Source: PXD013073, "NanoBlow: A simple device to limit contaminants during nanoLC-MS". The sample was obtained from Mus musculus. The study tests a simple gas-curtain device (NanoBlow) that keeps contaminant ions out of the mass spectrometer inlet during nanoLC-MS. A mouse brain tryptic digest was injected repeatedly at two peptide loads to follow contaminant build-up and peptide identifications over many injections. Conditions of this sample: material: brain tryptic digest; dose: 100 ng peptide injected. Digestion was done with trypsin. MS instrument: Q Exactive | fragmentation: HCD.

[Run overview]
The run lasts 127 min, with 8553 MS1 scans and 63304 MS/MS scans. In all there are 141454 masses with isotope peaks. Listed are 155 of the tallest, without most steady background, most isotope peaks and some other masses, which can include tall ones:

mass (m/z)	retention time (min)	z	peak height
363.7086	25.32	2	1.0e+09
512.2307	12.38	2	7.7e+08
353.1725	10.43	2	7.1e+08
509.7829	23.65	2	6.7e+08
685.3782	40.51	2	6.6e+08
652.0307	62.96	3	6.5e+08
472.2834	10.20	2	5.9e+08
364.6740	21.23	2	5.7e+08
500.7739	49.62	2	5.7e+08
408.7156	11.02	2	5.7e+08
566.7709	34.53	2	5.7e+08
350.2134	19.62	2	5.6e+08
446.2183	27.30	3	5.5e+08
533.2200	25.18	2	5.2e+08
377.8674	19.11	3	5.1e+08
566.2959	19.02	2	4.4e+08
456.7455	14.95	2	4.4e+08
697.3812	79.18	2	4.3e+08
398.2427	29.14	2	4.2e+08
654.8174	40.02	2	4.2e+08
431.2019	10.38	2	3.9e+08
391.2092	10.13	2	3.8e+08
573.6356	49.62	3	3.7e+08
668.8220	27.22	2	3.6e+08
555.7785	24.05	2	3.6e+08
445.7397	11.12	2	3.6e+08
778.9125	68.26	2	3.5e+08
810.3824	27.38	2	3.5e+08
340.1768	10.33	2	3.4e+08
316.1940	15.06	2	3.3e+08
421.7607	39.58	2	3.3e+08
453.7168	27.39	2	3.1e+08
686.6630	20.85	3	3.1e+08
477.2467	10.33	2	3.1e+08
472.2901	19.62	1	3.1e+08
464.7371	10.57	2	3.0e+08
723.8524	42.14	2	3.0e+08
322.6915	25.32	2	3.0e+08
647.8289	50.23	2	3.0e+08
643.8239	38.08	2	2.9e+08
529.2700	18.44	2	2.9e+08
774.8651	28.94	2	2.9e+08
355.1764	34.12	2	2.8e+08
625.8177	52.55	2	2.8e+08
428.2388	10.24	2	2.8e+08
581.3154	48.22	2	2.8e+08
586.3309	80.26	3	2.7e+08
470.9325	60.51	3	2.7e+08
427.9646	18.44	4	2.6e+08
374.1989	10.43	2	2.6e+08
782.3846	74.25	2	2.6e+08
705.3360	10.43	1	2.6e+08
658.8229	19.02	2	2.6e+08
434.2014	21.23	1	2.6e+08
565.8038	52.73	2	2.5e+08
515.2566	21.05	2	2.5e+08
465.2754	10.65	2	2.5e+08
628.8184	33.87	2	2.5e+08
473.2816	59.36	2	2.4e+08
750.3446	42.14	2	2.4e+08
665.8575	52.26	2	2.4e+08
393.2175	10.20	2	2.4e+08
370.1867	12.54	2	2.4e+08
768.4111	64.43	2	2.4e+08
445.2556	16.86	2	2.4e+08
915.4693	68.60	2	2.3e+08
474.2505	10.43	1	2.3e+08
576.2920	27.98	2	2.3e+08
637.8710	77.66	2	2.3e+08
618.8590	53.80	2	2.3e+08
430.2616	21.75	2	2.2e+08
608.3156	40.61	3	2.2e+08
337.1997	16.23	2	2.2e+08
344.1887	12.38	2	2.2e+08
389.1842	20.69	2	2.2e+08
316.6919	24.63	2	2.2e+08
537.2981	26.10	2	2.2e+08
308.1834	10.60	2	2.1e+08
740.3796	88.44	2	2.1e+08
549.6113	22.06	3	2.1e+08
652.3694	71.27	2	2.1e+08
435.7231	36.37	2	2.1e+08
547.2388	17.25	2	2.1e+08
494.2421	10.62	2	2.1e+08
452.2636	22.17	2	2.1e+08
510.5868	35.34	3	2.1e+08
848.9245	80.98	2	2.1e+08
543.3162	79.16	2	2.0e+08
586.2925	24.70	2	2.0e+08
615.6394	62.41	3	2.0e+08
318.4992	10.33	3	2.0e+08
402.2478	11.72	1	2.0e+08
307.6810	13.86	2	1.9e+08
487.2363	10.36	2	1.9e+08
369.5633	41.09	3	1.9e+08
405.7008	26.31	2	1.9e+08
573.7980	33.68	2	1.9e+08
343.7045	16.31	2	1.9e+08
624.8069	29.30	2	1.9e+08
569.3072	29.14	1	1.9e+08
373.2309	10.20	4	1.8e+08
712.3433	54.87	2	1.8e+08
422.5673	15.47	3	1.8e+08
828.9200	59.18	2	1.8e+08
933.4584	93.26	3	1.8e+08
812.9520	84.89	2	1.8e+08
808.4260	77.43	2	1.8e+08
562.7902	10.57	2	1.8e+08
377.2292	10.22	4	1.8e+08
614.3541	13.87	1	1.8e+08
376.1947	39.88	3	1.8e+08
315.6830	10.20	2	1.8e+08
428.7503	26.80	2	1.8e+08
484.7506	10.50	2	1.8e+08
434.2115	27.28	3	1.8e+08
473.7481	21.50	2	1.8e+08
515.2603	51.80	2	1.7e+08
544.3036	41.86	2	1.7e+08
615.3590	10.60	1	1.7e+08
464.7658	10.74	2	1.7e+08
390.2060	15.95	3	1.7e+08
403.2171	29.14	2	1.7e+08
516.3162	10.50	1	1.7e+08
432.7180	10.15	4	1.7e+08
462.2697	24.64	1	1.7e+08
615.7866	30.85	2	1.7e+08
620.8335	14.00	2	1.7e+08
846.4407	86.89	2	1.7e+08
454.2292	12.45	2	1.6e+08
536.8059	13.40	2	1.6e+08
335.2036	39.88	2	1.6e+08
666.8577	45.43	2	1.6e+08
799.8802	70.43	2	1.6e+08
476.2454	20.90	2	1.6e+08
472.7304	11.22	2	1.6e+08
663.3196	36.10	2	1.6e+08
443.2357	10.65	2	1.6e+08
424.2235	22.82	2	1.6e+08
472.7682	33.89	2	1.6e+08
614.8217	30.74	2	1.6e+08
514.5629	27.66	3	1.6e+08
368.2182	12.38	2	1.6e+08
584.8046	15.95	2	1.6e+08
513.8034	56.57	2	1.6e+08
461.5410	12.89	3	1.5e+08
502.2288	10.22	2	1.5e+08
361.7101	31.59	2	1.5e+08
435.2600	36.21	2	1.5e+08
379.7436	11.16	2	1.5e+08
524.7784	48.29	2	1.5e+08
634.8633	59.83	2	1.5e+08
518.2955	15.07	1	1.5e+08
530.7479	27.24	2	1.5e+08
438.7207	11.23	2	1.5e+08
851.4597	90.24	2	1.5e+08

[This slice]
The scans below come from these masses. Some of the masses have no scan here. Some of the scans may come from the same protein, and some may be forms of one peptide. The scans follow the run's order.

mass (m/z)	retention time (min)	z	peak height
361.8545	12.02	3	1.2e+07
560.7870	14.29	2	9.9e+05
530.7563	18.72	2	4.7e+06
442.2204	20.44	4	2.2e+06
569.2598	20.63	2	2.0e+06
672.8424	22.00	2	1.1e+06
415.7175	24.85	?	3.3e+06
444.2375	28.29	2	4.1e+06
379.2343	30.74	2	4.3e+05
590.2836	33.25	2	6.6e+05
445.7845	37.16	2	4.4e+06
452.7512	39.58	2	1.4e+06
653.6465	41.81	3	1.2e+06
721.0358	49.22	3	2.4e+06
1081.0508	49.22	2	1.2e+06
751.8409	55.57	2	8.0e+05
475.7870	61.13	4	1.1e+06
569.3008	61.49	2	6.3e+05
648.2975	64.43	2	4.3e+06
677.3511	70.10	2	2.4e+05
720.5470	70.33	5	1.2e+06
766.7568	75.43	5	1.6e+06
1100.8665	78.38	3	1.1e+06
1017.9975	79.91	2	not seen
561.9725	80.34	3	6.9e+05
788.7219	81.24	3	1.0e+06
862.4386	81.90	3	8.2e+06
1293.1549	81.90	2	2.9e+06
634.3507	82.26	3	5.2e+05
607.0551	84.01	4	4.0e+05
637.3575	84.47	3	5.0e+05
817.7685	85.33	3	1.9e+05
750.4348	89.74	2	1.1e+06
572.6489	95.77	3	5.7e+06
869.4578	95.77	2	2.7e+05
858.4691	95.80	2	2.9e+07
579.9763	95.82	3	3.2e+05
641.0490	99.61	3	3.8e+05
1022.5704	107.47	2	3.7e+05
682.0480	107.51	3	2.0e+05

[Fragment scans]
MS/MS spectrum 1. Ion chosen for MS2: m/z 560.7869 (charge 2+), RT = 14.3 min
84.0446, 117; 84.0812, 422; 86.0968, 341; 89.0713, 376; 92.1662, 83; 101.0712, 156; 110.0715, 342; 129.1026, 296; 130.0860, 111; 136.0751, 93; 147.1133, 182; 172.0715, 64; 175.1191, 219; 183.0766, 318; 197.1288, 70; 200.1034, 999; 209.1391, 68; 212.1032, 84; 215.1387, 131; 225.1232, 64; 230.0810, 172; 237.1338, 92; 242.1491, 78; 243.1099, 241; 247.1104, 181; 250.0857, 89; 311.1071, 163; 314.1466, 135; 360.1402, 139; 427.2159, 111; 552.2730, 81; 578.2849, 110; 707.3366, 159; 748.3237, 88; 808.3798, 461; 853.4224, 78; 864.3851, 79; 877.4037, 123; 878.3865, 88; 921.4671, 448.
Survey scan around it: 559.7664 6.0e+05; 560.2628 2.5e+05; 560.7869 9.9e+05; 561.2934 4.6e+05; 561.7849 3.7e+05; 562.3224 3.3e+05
Identified fragments:
84.0446 imm E-H2O
86.0968 imm L/I
101.0712 imm Q
175.1191 y1
183.0766 b2-NH3
197.1288 internal-IT-H2O
200.1034 b2
215.1387 internal-IT
242.1491 internal-QI
552.2730 prec-NH3^2
578.2849 y5
707.3366 y6
808.3798 y7
921.4671 y8
Sequence: AQITETNTSR
P(correct): 99%
Not ruled out: none close
From: Cyclin-dependent kinase-like 5 (Cdkl5, Q3UTQ8)

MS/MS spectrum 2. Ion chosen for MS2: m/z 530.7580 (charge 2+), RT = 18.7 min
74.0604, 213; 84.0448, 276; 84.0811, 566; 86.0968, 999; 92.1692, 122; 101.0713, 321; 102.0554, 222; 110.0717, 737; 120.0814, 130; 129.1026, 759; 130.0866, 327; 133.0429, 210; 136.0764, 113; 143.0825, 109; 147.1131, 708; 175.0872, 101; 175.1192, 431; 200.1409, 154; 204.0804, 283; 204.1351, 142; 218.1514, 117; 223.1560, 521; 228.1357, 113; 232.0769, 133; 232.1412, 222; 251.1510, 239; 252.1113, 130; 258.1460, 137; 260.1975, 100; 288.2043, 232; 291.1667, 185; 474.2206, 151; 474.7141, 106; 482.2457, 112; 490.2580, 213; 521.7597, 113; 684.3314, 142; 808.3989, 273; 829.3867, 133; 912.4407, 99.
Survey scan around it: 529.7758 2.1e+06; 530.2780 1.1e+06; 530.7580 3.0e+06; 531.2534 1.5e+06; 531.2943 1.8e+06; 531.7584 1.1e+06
Identified fragments:
84.0811 imm K-NH3
86.0968 imm L/I
175.1192 y1
200.1409 a2
228.1357 b2
232.1412 y2
474.2206 y9^2
Sequence: INADKDGDGR
P(correct): 35%
Not ruled out: none close
From: Calcineurin subunit B type 1 (Ppp3r1, Q63810), if the peptide is right

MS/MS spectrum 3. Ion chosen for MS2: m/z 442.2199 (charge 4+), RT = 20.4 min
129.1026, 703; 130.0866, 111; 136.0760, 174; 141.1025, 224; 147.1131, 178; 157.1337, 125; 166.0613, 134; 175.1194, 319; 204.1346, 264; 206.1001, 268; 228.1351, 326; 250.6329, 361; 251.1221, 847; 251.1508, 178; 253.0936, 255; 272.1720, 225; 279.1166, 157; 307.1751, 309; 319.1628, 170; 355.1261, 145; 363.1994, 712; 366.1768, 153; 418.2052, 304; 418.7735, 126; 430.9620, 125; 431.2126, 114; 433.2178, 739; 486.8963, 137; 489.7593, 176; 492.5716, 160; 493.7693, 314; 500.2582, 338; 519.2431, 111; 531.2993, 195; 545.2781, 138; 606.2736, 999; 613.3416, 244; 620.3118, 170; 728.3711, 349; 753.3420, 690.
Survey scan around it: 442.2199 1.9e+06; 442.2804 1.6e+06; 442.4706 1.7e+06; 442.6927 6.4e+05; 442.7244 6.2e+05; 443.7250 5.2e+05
Identified fragments:
175.1194 y1
250.6329 y4^2
307.1751 y5^2
363.1994 y3
366.1768 internal-LHD
433.2178 y7^2
489.7593 y8^2
500.2582 y4
545.2781 y9-H2O^2
613.3416 y5
728.3711 y6
Sequence: [Carbamidomethyl]-SKEEQELHDIHSTR
P(correct): 65%
Not ruled out: none close
From: Neuronal membrane glycoprotein M6-a (Gpm6a, P35802), if the peptide is right

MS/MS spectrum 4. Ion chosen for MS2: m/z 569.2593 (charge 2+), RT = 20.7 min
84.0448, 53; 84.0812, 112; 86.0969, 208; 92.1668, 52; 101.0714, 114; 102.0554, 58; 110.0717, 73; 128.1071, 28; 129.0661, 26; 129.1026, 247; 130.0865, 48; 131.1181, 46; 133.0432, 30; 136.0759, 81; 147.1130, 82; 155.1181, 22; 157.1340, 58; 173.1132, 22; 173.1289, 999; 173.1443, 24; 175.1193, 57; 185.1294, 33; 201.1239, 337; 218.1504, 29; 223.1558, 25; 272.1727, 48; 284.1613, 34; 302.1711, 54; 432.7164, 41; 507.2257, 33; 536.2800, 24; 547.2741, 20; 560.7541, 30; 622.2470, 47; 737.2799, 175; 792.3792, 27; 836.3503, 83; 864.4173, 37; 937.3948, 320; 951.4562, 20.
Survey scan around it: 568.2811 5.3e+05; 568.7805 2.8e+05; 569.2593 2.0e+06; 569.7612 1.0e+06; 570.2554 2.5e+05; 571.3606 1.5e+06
Identified fragments:
84.0448 imm E-H2O
84.0812 imm K-NH3
102.0554 imm E
129.1026 y1-H2O
130.0865 y1-NH3
133.0432 imm C(cam)
147.1130 y1
173.1289 a2
201.1239 b2
218.1504 y2
284.1613 b3-H2O
302.1711 b3
507.2257 y4
622.2470 y5
737.2799 y6
836.3503 y7
937.3948 y8
Sequence: TVTVN[Deamidated]DC[Carbamidomethyl]EAK
P(correct): 99%
Not ruled out: none close
From: Sodium- and chloride-dependent GABA transporter 3 (Slc6a11, P31650)

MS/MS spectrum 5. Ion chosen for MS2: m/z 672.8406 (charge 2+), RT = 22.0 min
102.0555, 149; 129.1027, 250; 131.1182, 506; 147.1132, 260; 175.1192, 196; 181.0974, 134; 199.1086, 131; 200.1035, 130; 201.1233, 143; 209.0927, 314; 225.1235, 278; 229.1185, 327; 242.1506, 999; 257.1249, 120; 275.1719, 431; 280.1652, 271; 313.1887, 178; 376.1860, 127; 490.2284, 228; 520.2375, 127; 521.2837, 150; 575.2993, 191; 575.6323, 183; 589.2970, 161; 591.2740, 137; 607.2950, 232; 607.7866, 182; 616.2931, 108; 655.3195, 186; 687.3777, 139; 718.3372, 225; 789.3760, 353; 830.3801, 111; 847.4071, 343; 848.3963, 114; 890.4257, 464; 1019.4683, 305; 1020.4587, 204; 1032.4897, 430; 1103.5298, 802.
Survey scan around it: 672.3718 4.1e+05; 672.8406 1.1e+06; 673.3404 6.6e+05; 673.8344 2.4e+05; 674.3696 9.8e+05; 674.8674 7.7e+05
Identified fragments:
102.0555 imm E
175.1192 y1
225.1235 b2-NH3
242.1506 b2
313.1887 b3
589.2970 y4
607.2950 y9-H2O^2
607.7866 y9-NH3^2
616.2931 y9^2
718.3372 y5
1032.4897 y7
1103.5298 y8
Sequence: LQAQWEREER
P(correct): 99%
Not ruled out: none close
From: Scaffold attachment factor B1 (Safb, D3YXK2)
Likely interfering peptide: EPVETAEVNNDK/2 at m/z 672.82, with y1 147.1132, y3 376.1860, y4 490.2284, y7 789.3760, y8 890.4257, y9 1019.4683

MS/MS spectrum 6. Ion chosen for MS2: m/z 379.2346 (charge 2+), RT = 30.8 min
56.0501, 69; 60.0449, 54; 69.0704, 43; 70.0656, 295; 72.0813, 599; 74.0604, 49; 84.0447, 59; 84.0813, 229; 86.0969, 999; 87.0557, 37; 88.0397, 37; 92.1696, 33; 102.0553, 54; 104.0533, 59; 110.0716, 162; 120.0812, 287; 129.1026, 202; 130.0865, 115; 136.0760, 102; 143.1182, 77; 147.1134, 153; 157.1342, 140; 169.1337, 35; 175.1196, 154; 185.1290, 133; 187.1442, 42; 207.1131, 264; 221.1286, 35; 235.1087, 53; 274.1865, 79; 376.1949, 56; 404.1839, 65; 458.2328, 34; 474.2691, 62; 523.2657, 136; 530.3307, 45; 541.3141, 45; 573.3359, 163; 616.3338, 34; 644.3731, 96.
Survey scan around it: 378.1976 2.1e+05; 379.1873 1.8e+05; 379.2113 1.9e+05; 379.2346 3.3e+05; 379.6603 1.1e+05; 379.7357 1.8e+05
Identified fragments:
72.0813 imm V
84.0447 imm E-H2O
86.0969 imm L/I
102.0553 imm E
157.1342 a2
175.1196 y1
185.1290 b2
274.1865 y2
474.2691 y4
573.3359 y5
644.3731 y6
Sequence: LAVAEVR
P(correct): 98%
Not ruled out: none close
From: Nucleoprotein TPR (Tpr, F6ZDS4)

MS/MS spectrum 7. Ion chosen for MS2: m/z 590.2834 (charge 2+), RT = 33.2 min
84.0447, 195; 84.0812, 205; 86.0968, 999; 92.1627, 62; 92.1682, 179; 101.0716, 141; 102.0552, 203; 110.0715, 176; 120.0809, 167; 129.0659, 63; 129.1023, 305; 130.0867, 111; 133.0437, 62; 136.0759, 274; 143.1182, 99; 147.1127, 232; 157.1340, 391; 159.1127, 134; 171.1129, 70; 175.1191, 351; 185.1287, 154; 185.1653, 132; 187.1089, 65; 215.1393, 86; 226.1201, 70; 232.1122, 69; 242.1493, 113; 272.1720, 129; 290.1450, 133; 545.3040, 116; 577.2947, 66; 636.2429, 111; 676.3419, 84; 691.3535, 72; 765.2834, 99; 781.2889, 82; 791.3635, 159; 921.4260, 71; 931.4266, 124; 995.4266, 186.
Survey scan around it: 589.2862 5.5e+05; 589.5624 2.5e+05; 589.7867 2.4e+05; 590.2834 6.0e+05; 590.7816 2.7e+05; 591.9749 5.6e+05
Identified fragments:
86.0968 imm L/I
143.1182 internal-LG-CO
157.1340 a2
171.1129 internal-LG
175.1191 y1
185.1287 b2
242.1493 b3
272.1720 y2
545.3040 y5
676.3419 y6
791.3635 y7
931.4266 y9-CH4SO
995.4266 y9
Sequence: ALGM[Oxidation]DMTTAPR
P(correct): 99%
Not ruled out: none close
From: Protein bassoon (Bsn, O88737)

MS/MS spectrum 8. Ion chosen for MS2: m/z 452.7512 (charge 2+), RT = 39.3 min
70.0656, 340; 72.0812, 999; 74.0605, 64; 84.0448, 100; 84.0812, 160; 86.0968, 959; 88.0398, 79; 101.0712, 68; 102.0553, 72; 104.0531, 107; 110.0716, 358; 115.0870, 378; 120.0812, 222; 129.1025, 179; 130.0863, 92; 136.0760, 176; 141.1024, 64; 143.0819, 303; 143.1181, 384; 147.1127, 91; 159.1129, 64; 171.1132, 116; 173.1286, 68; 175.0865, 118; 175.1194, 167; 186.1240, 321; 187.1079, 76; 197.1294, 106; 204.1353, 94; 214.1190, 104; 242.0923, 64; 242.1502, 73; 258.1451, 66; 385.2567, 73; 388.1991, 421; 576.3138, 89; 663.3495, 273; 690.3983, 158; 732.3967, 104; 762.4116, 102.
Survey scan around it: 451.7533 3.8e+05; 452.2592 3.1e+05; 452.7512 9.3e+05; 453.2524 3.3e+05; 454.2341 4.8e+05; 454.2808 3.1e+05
Identified fragments:
86.0968 imm L/I
143.1181 a2
171.1132 b2
175.1194 y1
242.1502 b3
663.3495 y6
Sequence: LGASARSSR
P(correct): 95%
Not ruled out: none close
From: Succinyl-CoA:3-ketoacid coenzyme A transferase 1, mitochondrial (Oxct1, Q9D0K2)

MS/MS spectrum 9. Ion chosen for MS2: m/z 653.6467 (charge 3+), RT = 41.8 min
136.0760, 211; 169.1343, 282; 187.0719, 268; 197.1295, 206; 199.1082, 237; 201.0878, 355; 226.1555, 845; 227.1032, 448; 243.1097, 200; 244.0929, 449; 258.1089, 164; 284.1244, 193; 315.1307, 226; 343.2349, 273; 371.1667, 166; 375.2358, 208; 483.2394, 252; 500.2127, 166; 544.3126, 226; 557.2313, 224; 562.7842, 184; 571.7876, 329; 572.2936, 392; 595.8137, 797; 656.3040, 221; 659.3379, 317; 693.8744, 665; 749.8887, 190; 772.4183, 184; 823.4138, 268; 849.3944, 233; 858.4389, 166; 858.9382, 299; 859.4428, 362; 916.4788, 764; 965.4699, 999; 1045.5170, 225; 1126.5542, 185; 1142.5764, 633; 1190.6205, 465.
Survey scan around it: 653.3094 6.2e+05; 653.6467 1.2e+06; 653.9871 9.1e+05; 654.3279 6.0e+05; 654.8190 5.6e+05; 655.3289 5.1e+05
Identified fragments:
136.0760 imm Y
244.0929 b3
258.1089 internal-GEA
315.1307 b4
375.2358 y3
483.2394 y8^2
595.8137 y10^2
693.8744 y12^2
749.8887 y13-NH3^2
858.4389 y15^2
858.9382 y15^2 iso1
859.4428 y15^2 iso2
965.4699 y8
1190.6205 y10
Sequence: GGEAEEPVPKPYSQDLSR
P(correct): 90%
Not ruled out: none close
From: Protein bassoon (Bsn, O88737)
Likely interfering peptide: NQQEGVC[Carbamidomethyl]PEGSIDNSPVK/3 at m/z 653.30, with b2 243.1097, y3 343.2349, b3 371.1667, b4 500.2127, y5 544.3126, b5 557.2313, b6 656.3040, y6 659.3379, y7 772.4183, y9 916.4788, y10 1045.5170, y11 1142.5764

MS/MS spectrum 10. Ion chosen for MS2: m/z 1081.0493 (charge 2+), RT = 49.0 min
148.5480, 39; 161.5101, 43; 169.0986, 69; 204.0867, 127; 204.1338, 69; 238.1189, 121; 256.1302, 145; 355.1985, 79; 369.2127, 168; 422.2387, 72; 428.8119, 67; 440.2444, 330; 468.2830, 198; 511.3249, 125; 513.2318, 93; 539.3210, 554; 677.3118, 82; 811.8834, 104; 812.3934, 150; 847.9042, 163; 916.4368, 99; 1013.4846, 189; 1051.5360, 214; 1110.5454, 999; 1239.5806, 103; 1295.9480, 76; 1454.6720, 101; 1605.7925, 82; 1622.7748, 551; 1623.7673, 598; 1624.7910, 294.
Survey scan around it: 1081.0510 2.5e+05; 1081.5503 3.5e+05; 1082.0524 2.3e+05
Identified fragments:
169.0986 internal-AP
204.1338 y2
238.1189 internal-PSA-H2O
256.1302 internal-PSA
355.1985 b4
369.2127 internal-PSAL
468.2830 b5
511.3249 a6
513.2318 internal-PASQE
539.3210 b6
677.3118 y7
811.8834 y17^2
916.4368 y10
1013.4846 y11
1051.5360 b11
1110.5454 y12
1239.5806 y13
1454.6720 y15
1622.7748 y17
1623.7673 y17 iso1
Sequence: VPSALAPASQEPPPAASAEADGK
P(correct): 90%
Not ruled out: none close
From: Dynamin-1-like protein (Dnm1l, Q8K1M6)

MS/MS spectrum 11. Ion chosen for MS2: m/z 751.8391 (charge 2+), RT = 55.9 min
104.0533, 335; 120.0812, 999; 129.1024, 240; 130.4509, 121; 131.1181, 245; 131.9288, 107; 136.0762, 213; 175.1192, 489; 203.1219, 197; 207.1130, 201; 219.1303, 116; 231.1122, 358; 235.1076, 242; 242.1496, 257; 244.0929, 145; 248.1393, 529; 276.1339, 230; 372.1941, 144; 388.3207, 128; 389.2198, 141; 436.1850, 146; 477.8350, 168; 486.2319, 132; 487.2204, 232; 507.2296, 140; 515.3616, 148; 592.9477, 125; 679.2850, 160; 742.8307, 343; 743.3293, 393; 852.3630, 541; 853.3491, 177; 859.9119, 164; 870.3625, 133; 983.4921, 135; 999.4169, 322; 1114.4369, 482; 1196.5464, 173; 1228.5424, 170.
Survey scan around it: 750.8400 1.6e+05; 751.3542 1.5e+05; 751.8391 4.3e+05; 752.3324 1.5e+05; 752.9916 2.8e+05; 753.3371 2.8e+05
Identified fragments:
120.0812 imm F
129.1024 y1-H2O
248.1393 a2
276.1339 b2
372.1941 b3-NH3
389.2198 b3
436.1850 y3
486.2319 b4-H2O
487.2204 b4-NH3
507.2296 y4
679.2850 y12-NH3^2
742.8307 prec-H2O^2
743.3293 prec-NH3^2
852.3630 y8
999.4169 y9
1114.4369 y10
Sequence: QFLDFGSSNAC[Carbamidomethyl]EK
P(correct): 99%
Not ruled out: none close
From: [Pyruvate dehydrogenase (acetyl-transferring)] kinase isozyme 2, mitochondrial (Pdk2, Q9JK42)

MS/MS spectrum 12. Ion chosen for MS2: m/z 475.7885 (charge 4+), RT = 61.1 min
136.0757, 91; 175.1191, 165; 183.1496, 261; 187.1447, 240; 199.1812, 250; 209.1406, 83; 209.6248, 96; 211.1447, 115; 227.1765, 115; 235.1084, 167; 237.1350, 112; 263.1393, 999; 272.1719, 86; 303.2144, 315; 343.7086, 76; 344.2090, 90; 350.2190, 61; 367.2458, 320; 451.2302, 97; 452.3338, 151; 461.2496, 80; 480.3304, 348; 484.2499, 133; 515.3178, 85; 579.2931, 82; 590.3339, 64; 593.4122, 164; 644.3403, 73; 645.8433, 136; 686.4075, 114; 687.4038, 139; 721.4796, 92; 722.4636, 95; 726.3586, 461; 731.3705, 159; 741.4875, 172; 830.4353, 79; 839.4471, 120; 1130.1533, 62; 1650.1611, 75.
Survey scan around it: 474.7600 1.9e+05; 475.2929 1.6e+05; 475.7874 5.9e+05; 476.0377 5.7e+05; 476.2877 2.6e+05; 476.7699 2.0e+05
Identified fragments:
175.1191 y1
209.6248 y3^2
237.1350 b2-NH3
303.2144 y2
350.2190 b3-NH3
367.2458 b3
452.3338 a4
480.3304 b4
484.2499 y8^2
590.3339 y10^2
593.4122 b5
644.3403 y5
645.8433 y11-NH3^2
721.4796 b6
731.3705 y6
830.4353 y7
Sequence: RPLILQLVHVSPEDKR
P(correct): 99%
Not ruled out: none close
From: Dynamin-1-like protein (Dnm1l, Q8K1M6)

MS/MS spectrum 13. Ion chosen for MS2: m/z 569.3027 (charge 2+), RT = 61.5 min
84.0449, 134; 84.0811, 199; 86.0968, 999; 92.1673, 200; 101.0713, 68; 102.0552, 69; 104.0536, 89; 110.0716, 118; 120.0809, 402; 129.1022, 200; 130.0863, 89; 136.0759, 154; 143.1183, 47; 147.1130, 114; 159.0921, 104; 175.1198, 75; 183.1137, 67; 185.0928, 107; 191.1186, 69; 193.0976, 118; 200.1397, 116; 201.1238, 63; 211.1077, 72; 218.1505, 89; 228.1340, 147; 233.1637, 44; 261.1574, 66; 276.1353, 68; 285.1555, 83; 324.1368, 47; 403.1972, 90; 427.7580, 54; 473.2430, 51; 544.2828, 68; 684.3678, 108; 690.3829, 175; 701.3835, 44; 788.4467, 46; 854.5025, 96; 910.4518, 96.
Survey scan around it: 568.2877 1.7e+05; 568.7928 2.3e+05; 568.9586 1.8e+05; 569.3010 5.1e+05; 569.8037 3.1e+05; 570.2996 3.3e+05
Identified fragments:
84.0811 imm K-NH3
86.0968 imm L/I
120.0809 imm F
129.1022 y1-H2O
130.0863 y1-NH3
136.0759 imm Y
147.1130 y1
200.1397 a2
201.1238 y2-NH3
211.1077 b2-NH3
218.1505 y2
228.1340 b2
233.1637 internal-FL-CO
261.1574 internal-FL
285.1555 b3
473.2430 internal-PFLD
690.3829 y6
Sequence: LNGYPFLDAK
P(correct): 99%
Not ruled out: none close
From: Isoform 3 of H(+)/Cl(-) exchange transporter 3 (Clcn3, P51791-3) (or a close relative)

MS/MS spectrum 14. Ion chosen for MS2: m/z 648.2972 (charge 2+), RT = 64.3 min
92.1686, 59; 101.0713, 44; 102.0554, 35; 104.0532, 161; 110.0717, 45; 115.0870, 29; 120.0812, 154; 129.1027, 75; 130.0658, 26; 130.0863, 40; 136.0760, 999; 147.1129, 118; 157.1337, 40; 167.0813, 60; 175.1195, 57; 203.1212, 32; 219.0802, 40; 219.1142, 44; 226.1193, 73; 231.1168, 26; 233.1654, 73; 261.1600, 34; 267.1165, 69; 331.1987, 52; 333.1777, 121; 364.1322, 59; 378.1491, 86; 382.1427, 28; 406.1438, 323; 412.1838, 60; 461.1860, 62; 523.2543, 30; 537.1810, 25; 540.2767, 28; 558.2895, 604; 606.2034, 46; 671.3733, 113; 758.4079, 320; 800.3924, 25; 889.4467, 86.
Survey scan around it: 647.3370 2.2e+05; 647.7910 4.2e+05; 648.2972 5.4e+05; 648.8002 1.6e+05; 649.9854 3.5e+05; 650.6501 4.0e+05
Identified fragments: no assignments
Sequence: no reliable match

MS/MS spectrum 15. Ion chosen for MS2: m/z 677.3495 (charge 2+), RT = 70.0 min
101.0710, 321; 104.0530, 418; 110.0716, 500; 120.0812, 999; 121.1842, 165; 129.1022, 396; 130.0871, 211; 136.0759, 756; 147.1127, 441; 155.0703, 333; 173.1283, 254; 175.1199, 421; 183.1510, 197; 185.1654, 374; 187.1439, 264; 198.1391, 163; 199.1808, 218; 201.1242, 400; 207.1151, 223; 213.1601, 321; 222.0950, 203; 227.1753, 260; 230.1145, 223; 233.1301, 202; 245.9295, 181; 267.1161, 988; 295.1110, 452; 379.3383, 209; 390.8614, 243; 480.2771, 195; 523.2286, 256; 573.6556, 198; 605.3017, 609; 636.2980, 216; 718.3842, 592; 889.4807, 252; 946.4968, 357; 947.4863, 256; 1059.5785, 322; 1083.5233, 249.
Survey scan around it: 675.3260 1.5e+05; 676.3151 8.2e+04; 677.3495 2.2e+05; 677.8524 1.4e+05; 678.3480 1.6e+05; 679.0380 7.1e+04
Identified fragments:
101.0710 imm Q
104.0530 imm M
136.0759 imm Y
175.1199 y1
267.1161 a2
295.1110 b2
523.2286 b4
605.3017 y5
718.3842 y6
946.4968 y8
1059.5785 y9
Sequence: MYLDLLSQSQR
P(correct): 99%
Not ruled out: none close
From: Regulator of G-protein signaling 8 (Rgs8, Q8BXT1)

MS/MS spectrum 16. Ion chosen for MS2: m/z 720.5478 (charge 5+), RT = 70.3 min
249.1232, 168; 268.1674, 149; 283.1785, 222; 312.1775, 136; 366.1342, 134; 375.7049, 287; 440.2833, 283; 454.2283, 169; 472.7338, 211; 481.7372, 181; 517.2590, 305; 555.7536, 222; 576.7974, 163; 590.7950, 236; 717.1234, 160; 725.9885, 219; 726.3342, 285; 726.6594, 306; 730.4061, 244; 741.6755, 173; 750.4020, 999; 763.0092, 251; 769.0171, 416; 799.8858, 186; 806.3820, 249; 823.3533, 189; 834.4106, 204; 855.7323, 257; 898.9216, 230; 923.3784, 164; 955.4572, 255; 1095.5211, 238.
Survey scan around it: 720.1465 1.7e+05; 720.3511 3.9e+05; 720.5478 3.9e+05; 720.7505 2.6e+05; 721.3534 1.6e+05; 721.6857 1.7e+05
Identified fragments: no assignments
Sequence: no peptide assigned

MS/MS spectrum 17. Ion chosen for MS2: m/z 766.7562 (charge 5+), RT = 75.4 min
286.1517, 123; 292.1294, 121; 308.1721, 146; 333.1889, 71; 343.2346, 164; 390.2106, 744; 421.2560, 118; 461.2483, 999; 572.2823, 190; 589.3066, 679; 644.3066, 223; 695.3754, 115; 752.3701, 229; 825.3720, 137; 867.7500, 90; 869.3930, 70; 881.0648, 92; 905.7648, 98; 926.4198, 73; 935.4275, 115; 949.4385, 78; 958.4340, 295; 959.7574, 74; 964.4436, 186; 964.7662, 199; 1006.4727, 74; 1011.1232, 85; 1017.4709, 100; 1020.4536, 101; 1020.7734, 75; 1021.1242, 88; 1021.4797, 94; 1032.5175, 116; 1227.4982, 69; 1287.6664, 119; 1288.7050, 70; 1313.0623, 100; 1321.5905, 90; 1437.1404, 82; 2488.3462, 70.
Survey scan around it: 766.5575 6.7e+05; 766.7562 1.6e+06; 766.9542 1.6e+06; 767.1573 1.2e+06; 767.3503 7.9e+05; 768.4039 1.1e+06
Identified fragments:
286.1517 y6-H2O^2
292.1294 internal-YQ
308.1721 b3
333.1889 y3
390.2106 y4
421.2560 b4
461.2483 y5
572.2823 y6-NH3
589.3066 y6
752.3701 y7
825.3720 b15^2
881.0648 b24^3
935.4275 b25^3
964.4436 b26^3
1437.1404 b26-H2O^2
Sequence: LHGLGPEDEGIYHC[Carbamidomethyl]APSAWVQHADYSWYQAGSAR with an M+1 precursor
P(correct): 65%
Not ruled out: LHGLGPEDEGIYHC[Carbamidomethyl]APSAWVQ[Deamidated]HADYSWYQAGSAR, 20%
From: Immunoglobulin superfamily member 8 (Igsf8, Q8R366)

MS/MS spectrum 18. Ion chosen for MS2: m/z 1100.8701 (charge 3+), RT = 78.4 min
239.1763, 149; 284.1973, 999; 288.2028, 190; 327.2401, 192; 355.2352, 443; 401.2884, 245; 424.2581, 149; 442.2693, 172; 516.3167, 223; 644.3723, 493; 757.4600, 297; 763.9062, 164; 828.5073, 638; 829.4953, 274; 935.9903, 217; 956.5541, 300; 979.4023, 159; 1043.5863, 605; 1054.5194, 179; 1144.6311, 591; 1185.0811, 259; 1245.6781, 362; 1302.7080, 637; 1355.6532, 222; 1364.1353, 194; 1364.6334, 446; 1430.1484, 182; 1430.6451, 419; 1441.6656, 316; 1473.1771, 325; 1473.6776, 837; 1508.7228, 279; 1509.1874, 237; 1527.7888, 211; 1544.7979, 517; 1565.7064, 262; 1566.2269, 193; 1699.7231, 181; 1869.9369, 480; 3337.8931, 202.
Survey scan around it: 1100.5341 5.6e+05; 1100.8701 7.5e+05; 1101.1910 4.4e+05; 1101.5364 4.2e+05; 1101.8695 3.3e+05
Identified fragments:
284.1973 b3
288.2028 y2
327.2401 a4
355.2352 b4
401.2884 y3
424.2581 b5-H2O
442.2693 b5
516.3167 y4
644.3723 y5
757.4600 y6
763.9062 y15-H2O^2
828.5073 y7
956.5541 y8
1043.5863 y9
1144.6311 y10
1185.0811 y22^2
1245.6781 y11
1302.7080 y12
1364.6334 y25^2
1430.1484 y26^2
1430.6451 y26^2 iso1
1441.6656 y27-CH4SO^2
1473.6776 y27^2
1509.1874 y28^2
1527.7888 y15-NH3
1544.7979 y15
1565.7064 y29^2
Sequence: AVLASMDN[Deamidated]ENM[Oxidation]HTPDIGGQGTTSQAIQDIIR
P(correct): 75%
Not ruled out: AVLASMDNENM[Oxidation]HTPDIGGQGTTSQAIQDIIR with an M+1 precursor, 10%
From: Isocitrate dehydrogenase [NAD] subunit gamma 1, mitochondrial (Idh3g, P70404)

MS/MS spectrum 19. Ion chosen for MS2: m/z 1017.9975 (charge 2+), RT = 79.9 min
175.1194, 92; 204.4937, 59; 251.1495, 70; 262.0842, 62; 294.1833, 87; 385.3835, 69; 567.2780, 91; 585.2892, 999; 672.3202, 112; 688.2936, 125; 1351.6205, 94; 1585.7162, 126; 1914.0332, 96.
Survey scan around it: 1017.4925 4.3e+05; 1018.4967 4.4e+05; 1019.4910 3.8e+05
Identified fragments:
175.1194 y1
567.2780 y4-H2O
585.2892 y4
1585.7162 b13
Sequence: LGC[Carbamidomethyl]KYNQVNSHFHC[Carbamidomethyl]IR with an M+2 precursor
P(correct): 40%
Not ruled out: none close
From: Zinc finger protein castor homolog 1 (Casz1, Q9CWL2), if the peptide is right

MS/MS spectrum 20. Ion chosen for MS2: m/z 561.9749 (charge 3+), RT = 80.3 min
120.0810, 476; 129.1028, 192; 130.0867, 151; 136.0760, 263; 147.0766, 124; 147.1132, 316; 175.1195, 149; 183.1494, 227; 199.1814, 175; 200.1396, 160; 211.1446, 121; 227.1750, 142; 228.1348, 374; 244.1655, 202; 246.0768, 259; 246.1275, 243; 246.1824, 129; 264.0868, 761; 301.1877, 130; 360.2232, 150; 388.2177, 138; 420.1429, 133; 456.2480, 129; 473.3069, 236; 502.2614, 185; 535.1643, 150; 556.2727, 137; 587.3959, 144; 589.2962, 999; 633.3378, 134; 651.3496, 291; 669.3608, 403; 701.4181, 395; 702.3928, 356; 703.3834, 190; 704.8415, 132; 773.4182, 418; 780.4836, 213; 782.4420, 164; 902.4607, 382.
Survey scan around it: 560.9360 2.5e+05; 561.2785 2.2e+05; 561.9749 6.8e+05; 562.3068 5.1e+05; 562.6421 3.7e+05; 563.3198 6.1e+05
Identified fragments:
129.1028 y1-H2O
130.0867 y1-NH3
147.1132 y1
244.1655 y2
301.1877 y3
388.2177 y4
502.2614 y5
556.2727 b7
589.2962 y6
651.3496 b8-H2O
669.3608 b8
773.4182 y8
782.4420 b9
902.4607 y9
Sequence: GPGGSSLLIEALSNSGPK
P(correct): 99%
Not ruled out: none close
From: Translational activator of cytochrome c oxidase 1 (Taco1, Q8K0Z7)

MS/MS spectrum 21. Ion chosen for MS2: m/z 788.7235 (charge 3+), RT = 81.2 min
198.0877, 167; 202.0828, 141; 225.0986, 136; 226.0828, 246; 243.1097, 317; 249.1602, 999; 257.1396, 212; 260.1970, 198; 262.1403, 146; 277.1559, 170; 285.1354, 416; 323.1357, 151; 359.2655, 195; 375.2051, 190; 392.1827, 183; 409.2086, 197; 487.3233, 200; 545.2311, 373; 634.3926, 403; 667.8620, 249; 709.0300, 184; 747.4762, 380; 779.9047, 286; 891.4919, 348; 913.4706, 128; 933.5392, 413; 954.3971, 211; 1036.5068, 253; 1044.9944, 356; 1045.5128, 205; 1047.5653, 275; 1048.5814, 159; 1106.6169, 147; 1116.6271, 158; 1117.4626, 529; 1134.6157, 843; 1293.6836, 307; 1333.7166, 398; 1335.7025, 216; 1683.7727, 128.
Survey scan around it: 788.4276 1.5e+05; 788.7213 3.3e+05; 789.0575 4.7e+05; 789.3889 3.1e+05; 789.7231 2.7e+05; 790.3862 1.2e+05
Identified fragments:
202.0828 internal-SN
249.1602 a2
260.1970 y2
277.1559 b2
359.2655 y3
375.2051 internal-FQV
392.1827 b3
487.3233 y4
634.3926 y5
747.4762 y6
913.4706 y16^2
933.5392 y8
954.3971 b8
1117.4626 b9
1134.6157 y10
Sequence: IYDM[Oxidation]DKDGYISNGELFQVLK
P(correct): 99%
Not ruled out: none close
From: Calcineurin subunit B type 1 (Ppp3r1, Q63810)

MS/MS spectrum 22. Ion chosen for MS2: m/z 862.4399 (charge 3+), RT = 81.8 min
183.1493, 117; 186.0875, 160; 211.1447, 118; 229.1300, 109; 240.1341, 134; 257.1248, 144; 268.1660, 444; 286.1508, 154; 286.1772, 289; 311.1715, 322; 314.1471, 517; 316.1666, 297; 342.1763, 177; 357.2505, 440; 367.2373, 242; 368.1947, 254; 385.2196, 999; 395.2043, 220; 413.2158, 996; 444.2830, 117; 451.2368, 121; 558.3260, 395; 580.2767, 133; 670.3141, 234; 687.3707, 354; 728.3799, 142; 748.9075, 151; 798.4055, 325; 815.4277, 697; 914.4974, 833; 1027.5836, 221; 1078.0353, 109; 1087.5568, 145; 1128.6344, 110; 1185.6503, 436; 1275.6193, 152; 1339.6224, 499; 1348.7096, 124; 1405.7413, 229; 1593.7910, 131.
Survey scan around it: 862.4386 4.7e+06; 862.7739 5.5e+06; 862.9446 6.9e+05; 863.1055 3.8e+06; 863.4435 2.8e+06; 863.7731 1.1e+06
Identified fragments:
183.1493 internal-PI-CO
186.0875 b3
211.1447 internal-PI
229.1300 a4
257.1248 b4
268.1660 internal-VPA
286.1508 a5
314.1471 b5
316.1666 internal-PAF
357.2505 y3
385.2196 a6
395.2043 b6-H2O
413.2158 b6
444.2830 y4
558.3260 y6
580.2767 internal-PAFYT
687.3707 y7
728.3799 b9
798.4055 y8-NH3
815.4277 y8
914.4974 y9
1027.5836 y10
1078.0353 y21-H2O^2
1128.6344 y11
1185.6503 y12
1348.7096 y13
1405.7413 y14
Sequence: AGGAGVPAFYTSTGYGTLVQEGGSPIK
P(correct): 99%
Not ruled out: none close
From: Succinyl-CoA:3-ketoacid coenzyme A transferase 1, mitochondrial (Oxct1, Q9D0K2)

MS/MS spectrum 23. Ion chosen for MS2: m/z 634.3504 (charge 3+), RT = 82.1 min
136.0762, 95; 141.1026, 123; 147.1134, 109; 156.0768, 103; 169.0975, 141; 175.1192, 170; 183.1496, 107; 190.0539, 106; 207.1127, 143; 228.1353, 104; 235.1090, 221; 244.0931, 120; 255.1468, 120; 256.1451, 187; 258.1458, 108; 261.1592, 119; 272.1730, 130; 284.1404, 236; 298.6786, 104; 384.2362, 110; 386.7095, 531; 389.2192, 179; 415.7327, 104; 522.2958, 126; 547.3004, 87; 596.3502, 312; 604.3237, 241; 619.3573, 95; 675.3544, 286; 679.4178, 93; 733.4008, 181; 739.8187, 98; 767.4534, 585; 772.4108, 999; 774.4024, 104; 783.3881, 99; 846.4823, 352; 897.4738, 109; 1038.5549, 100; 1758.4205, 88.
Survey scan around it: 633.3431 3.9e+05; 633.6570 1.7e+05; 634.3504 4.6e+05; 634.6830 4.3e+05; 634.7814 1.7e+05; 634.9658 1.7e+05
Identified fragments:
141.1026 internal-PA-CO
169.0975 internal-PA
175.1192 y1
228.1353 b2
255.1468 y2-NH3
256.1451 internal-PW-CO
272.1730 y2
284.1404 internal-PW
386.7095 y7^2
547.3004 y4
604.3237 y5
619.3573 internal-PHTGLL
675.3544 y6
733.4008 b7
772.4108 y7
846.4823 b8
Sequence: LNPHTGLLPWPAGFQPR
P(correct): 99%
Not ruled out: none close
From: Lethal(2) giant larvae protein homolog 1 (Llgl1, Q80Y17)

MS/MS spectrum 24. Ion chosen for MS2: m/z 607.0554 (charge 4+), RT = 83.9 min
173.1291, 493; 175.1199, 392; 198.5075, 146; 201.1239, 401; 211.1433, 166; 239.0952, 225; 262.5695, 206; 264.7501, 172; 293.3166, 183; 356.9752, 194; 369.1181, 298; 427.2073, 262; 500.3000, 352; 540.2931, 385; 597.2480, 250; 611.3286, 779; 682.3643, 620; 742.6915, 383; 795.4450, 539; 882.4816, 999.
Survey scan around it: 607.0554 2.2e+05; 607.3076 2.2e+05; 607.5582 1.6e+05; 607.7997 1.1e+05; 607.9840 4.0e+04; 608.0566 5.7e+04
Identified fragments:
173.1291 a2
175.1199 y1
201.1239 b2
427.2073 y3
540.2931 y4
611.3286 y5
682.3643 y6
795.4450 y7
882.4816 y8
Sequence: LSFTDHPTAEMEAISLAALHDR
P(correct): 90%
Not ruled out: none close
From: Phosphoribosylformylglycinamidine synthase (Pfas, Q5SUR0)

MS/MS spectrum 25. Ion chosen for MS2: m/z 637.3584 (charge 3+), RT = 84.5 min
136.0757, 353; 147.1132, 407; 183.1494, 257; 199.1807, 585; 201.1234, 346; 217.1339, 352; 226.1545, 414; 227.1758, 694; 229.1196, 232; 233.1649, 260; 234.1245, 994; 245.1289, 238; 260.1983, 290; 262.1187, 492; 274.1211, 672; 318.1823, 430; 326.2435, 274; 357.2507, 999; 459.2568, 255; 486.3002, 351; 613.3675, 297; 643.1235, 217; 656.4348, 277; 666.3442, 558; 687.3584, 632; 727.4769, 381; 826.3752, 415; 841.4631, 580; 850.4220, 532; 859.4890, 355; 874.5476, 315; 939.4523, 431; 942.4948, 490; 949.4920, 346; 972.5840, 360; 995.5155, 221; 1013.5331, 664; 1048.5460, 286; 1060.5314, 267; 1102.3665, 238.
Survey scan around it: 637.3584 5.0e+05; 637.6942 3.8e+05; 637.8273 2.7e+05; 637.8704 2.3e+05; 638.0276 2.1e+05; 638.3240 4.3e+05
Identified fragments:
147.1132 y1
260.1983 y2
274.1211 b2
357.2507 y3
486.3002 y9^2
656.4348 y6
666.3442 internal-PKPDDL
727.4769 y7
826.3752 b7
874.5476 y8
939.4523 b8
Sequence: IC[Carbamidomethyl]PKPDDLPFATVVPLK
P(correct): 99%
Not ruled out: none close
From: Beta-2-glycoprotein 1 (Apoh, Q01339)

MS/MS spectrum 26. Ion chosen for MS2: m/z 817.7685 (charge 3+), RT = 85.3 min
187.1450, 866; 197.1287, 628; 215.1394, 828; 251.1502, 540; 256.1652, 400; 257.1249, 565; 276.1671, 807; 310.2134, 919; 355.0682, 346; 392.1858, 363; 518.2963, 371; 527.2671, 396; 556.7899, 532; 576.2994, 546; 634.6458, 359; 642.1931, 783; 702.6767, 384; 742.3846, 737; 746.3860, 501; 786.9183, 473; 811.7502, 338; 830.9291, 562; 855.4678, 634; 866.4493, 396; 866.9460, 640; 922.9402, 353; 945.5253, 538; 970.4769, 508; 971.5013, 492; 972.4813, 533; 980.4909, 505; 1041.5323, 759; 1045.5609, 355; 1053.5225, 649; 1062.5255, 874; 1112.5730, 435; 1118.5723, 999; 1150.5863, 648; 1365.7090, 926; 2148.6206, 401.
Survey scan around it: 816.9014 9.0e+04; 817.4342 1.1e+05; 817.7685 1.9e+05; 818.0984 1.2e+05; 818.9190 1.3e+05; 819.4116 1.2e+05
Identified fragments: no assignments
Sequence: no confident match

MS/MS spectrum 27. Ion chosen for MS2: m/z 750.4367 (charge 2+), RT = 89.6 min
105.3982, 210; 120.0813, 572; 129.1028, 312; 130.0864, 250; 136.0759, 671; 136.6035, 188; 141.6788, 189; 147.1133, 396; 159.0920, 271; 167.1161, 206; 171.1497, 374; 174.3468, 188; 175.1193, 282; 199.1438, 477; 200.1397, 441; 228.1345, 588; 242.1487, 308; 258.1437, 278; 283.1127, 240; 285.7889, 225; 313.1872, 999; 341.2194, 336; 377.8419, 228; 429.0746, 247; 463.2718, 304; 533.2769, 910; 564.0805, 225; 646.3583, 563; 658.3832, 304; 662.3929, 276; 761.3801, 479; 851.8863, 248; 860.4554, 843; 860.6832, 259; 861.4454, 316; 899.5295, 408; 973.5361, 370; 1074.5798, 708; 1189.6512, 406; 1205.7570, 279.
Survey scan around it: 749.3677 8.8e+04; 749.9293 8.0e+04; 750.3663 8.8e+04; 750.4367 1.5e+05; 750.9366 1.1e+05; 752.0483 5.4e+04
Identified fragments:
129.1028 y1-H2O
130.0864 y1-NH3
147.1133 y1
171.1497 a2
199.1438 b2
200.1397 internal-NL-CO
228.1345 internal-NL
313.1872 b3
533.2769 y5
646.3583 y6
761.3801 y7
860.4554 y8
973.5361 y9
1074.5798 y10
Sequence: VVNLTLVDLPGMTK
P(correct): 99%
Not ruled out: none close
From: Dynamin-1-like protein (Dnm1l, Q8K1M6)

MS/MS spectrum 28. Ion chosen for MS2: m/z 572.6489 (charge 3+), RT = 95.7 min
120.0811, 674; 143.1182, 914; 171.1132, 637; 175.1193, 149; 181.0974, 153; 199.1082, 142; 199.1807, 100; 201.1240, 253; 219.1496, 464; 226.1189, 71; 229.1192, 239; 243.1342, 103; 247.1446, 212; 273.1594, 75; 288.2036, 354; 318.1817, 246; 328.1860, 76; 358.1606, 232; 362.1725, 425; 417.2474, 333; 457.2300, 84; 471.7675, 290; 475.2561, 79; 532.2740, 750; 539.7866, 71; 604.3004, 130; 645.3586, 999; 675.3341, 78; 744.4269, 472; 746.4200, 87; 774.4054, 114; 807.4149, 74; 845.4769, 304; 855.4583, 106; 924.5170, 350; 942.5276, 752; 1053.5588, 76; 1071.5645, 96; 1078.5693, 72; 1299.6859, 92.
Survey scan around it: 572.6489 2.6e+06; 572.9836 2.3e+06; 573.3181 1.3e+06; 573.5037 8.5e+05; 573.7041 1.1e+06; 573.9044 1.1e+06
Identified fragments:
120.0811 imm F
143.1182 a2
171.1132 b2
175.1193 y1
181.0974 internal-PT-H2O
199.1082 internal-PT
201.1240 internal-TV
219.1496 internal-VF-CO
229.1192 internal-DL
243.1342 internal-LE
247.1446 internal-VF
288.2036 y2
318.1817 b3
328.1860 internal-VDL
358.1606 internal-DLE
362.1725 internal-FVD
417.2474 b4
457.2300 internal-VDLE
471.7675 y8^2
475.2561 internal-FVDL
532.2740 b5
645.3586 b6
744.4269 y6
774.4054 b7
845.4769 y7
924.5170 y8-H2O
942.5276 y8
1053.5588 b10-H2O
1071.5645 b10
1299.6859 b12
Sequence: AVFVDLEPTVIDEIR
P(correct): 99%
Not ruled out: none close
From: Tubulin alpha-4A chain (Tuba4a, P68368)

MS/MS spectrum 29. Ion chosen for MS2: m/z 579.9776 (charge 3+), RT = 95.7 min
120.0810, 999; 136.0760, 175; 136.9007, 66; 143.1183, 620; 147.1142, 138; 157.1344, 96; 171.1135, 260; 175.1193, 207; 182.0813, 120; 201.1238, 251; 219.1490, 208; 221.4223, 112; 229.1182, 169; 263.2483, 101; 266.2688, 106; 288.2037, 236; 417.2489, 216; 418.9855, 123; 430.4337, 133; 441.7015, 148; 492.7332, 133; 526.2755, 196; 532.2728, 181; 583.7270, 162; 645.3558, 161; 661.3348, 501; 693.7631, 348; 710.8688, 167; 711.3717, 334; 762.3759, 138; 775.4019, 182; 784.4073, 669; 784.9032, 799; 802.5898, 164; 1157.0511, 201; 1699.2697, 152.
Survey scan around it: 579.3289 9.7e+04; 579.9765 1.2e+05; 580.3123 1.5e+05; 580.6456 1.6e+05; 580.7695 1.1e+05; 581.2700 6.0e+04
Relative to scan 28, the neutral mass is about 21.99 Da heavier. The peaks in common include that scan's b2, b4, b5, b6, y1 and y2.
Identified fragments:
120.0810 imm F
143.1183 a2
171.1135 b2
175.1193 y1
201.1238 internal-TV
229.1182 internal-DL
288.2037 y2
417.2489 b4
532.2728 b5
645.3558 b6
661.3348 y11^2
710.8688 y12^2
775.4019 y13-H2O^2
784.4073 y13^2
784.9032 y13^2 iso1
Sequence: AVFVDLEPTVIDEIR with a sodium ion in place of a proton (+21.982 Da); the site is not settled
P(correct): 90%
Not ruled out: none close
From: Tubulin alpha-4A chain (Tuba4a, P68368)

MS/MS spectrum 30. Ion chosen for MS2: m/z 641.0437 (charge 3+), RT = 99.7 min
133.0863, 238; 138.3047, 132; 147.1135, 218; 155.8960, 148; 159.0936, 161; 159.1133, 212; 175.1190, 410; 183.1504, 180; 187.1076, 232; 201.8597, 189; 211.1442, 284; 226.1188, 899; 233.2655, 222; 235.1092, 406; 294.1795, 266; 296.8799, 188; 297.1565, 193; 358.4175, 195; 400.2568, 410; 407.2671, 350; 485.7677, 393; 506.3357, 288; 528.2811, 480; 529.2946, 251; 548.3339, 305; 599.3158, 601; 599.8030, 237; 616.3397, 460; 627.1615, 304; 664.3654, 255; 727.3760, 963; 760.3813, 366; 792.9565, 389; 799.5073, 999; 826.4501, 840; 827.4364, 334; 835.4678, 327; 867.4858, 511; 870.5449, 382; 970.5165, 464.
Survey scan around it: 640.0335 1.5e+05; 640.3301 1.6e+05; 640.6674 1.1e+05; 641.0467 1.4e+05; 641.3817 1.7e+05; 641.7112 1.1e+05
Identified fragments:
147.1135 y1
294.1795 y2
297.1565 internal-PQA
400.2568 y7^2
407.2671 internal-PPVL
506.3357 y4
528.2811 b5
548.3339 y10^2
599.3158 b6
727.3760 b7
799.5073 y7
826.4501 b8
870.5449 y8
Sequence: PPSVFAQVPQAPPVLVFK
P(correct): 98%
Not ruled out: none close
From: Aspartate aminotransferase, cytoplasmic (Got1, P05201)

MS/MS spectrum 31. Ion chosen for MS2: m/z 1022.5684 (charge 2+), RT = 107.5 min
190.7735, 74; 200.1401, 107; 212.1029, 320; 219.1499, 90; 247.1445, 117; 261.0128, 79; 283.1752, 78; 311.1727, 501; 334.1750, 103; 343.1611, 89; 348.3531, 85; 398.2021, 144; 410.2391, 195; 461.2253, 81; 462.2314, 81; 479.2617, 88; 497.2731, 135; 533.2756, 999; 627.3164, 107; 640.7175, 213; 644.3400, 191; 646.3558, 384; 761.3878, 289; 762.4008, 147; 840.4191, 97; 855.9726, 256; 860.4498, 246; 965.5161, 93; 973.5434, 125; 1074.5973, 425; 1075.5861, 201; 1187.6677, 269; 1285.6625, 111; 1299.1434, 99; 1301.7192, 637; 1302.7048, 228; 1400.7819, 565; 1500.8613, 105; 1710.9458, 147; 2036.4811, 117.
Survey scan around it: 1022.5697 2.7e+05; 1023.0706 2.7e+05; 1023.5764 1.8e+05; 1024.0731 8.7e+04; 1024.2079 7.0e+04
Compared with scan 27, this peptide measures about 544.26 Da heavier. The peaks in common include that scan's y5, y6, y7, y8, y9 and y10.
Identified fragments:
212.1029 internal-PN
219.1499 a2
247.1445 b2
311.1727 internal-PNV
334.1750 b3
398.2021 internal-SPNV
410.2391 internal-PNVV
533.2756 y5
627.3164 b6-NH3
644.3400 b6
646.3558 y6
761.3878 y7
840.4191 b8-NH3
855.9726 y16^2
860.4498 y8
973.5434 y9
1074.5973 y10
1187.6677 y11
1301.7192 y12
1400.7819 y13
1710.9458 y16
Sequence: VFSPNVVNLTLVDLPGMTK
P(correct): 99%
Not ruled out: none close
From: Dynamin-1-like protein (Dnm1l, Q8K1M6)

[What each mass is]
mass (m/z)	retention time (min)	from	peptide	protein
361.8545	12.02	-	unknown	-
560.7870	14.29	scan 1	AQITETNTSR	Cdkl5
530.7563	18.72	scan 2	INADKDGDGR (only a guess)	Ppp3r1, if the peptide is right
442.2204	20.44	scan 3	[Carbamidomethyl]-SKEEQELHDIHSTR (uncertain)	Gpm6a, if the peptide is right
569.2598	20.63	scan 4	TVTVN[Deamidated]DC[Carbamidomethyl]EAK	Slc6a11
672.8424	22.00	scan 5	LQAQWEREER	Safb
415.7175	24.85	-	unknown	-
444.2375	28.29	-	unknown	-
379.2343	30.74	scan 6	LAVAEVR	Tpr
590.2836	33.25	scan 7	ALGM[Oxidation]DMTTAPR	Bsn
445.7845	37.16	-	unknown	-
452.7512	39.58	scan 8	LGASARSSR	Oxct1
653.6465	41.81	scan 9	GGEAEEPVPKPYSQDLSR	Bsn
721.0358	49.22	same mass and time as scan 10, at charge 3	VPSALAPASQEPPPAASAEADGK	Dnm1l
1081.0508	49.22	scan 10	VPSALAPASQEPPPAASAEADGK	Dnm1l
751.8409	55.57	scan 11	QFLDFGSSNAC[Carbamidomethyl]EK	Pdk2
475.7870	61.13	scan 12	RPLILQLVHVSPEDKR	Dnm1l
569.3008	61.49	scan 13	LNGYPFLDAK	Clcn3 (or a close relative)
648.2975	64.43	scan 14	unknown	-
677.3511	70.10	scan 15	MYLDLLSQSQR	Rgs8
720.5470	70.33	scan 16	unknown	-
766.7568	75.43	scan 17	LHGLGPEDEGIYHC[Carbamidomethyl]APSAWVQHADYSWYQAGSAR with an M+1 precursor (uncertain)	Igsf8
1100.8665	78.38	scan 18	AVLASMDN[Deamidated]ENM[Oxidation]HTPDIGGQGTTSQAIQDIIR (uncertain)	Idh3g
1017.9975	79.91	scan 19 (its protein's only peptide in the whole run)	LGC[Carbamidomethyl]KYNQVNSHFHC[Carbamidomethyl]IR with an M+2 precursor (only a guess)	Casz1, if the peptide is right (rests on one peptide)
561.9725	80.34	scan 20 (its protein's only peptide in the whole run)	GPGGSSLLIEALSNSGPK	Taco1 (rests on one peptide)
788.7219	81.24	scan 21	IYDM[Oxidation]DKDGYISNGELFQVLK	Ppp3r1
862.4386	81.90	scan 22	AGGAGVPAFYTSTGYGTLVQEGGSPIK	Oxct1
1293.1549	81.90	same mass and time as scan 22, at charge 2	AGGAGVPAFYTSTGYGTLVQEGGSPIK	Oxct1
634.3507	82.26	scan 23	LNPHTGLLPWPAGFQPR	Llgl1
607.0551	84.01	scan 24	LSFTDHPTAEMEAISLAALHDR	Pfas
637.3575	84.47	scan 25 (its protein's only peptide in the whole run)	IC[Carbamidomethyl]PKPDDLPFATVVPLK	Apoh (rests on one peptide)
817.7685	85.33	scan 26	unknown	-
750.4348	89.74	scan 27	VVNLTLVDLPGMTK	Dnm1l
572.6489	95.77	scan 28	AVFVDLEPTVIDEIR	Tuba4a
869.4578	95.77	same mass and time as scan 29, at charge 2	AVFVDLEPTVIDEIR, carrying a sodium ion in place of a proton (+21.982 Da) at an undetermined site	Tuba4a
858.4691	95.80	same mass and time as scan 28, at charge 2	AVFVDLEPTVIDEIR	Tuba4a
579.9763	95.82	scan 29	AVFVDLEPTVIDEIR + a sodium ion in place of a proton (+21.982 Da) (site open)	Tuba4a
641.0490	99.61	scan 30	PPSVFAQVPQAPPVLVFK	Got1
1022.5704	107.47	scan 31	VFSPNVVNLTLVDLPGMTK	Dnm1l
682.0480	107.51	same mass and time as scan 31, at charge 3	VFSPNVVNLTLVDLPGMTK	Dnm1l

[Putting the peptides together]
- Scans 7 and 9: 2 peptides of Protein bassoon (Bsn, O88737). These scans cover residues 222-232 and 671-688 of its 3942 residues.
- Scans 8 and 22: 2 peptides of Succinyl-CoA:3-ketoacid coenzyme A transferase 1, mitochondrial (Oxct1, Q9D0K2). These scans cover residues 13-21 and 147-173 of its 520 residues.
- Scans 10, 12, 27 and 31: 4 peptides of Dynamin-1-like protein (Dnm1l, Q8K1M6). These scans cover residues 61-76, 134-152 and 536-558 of its 736 residues.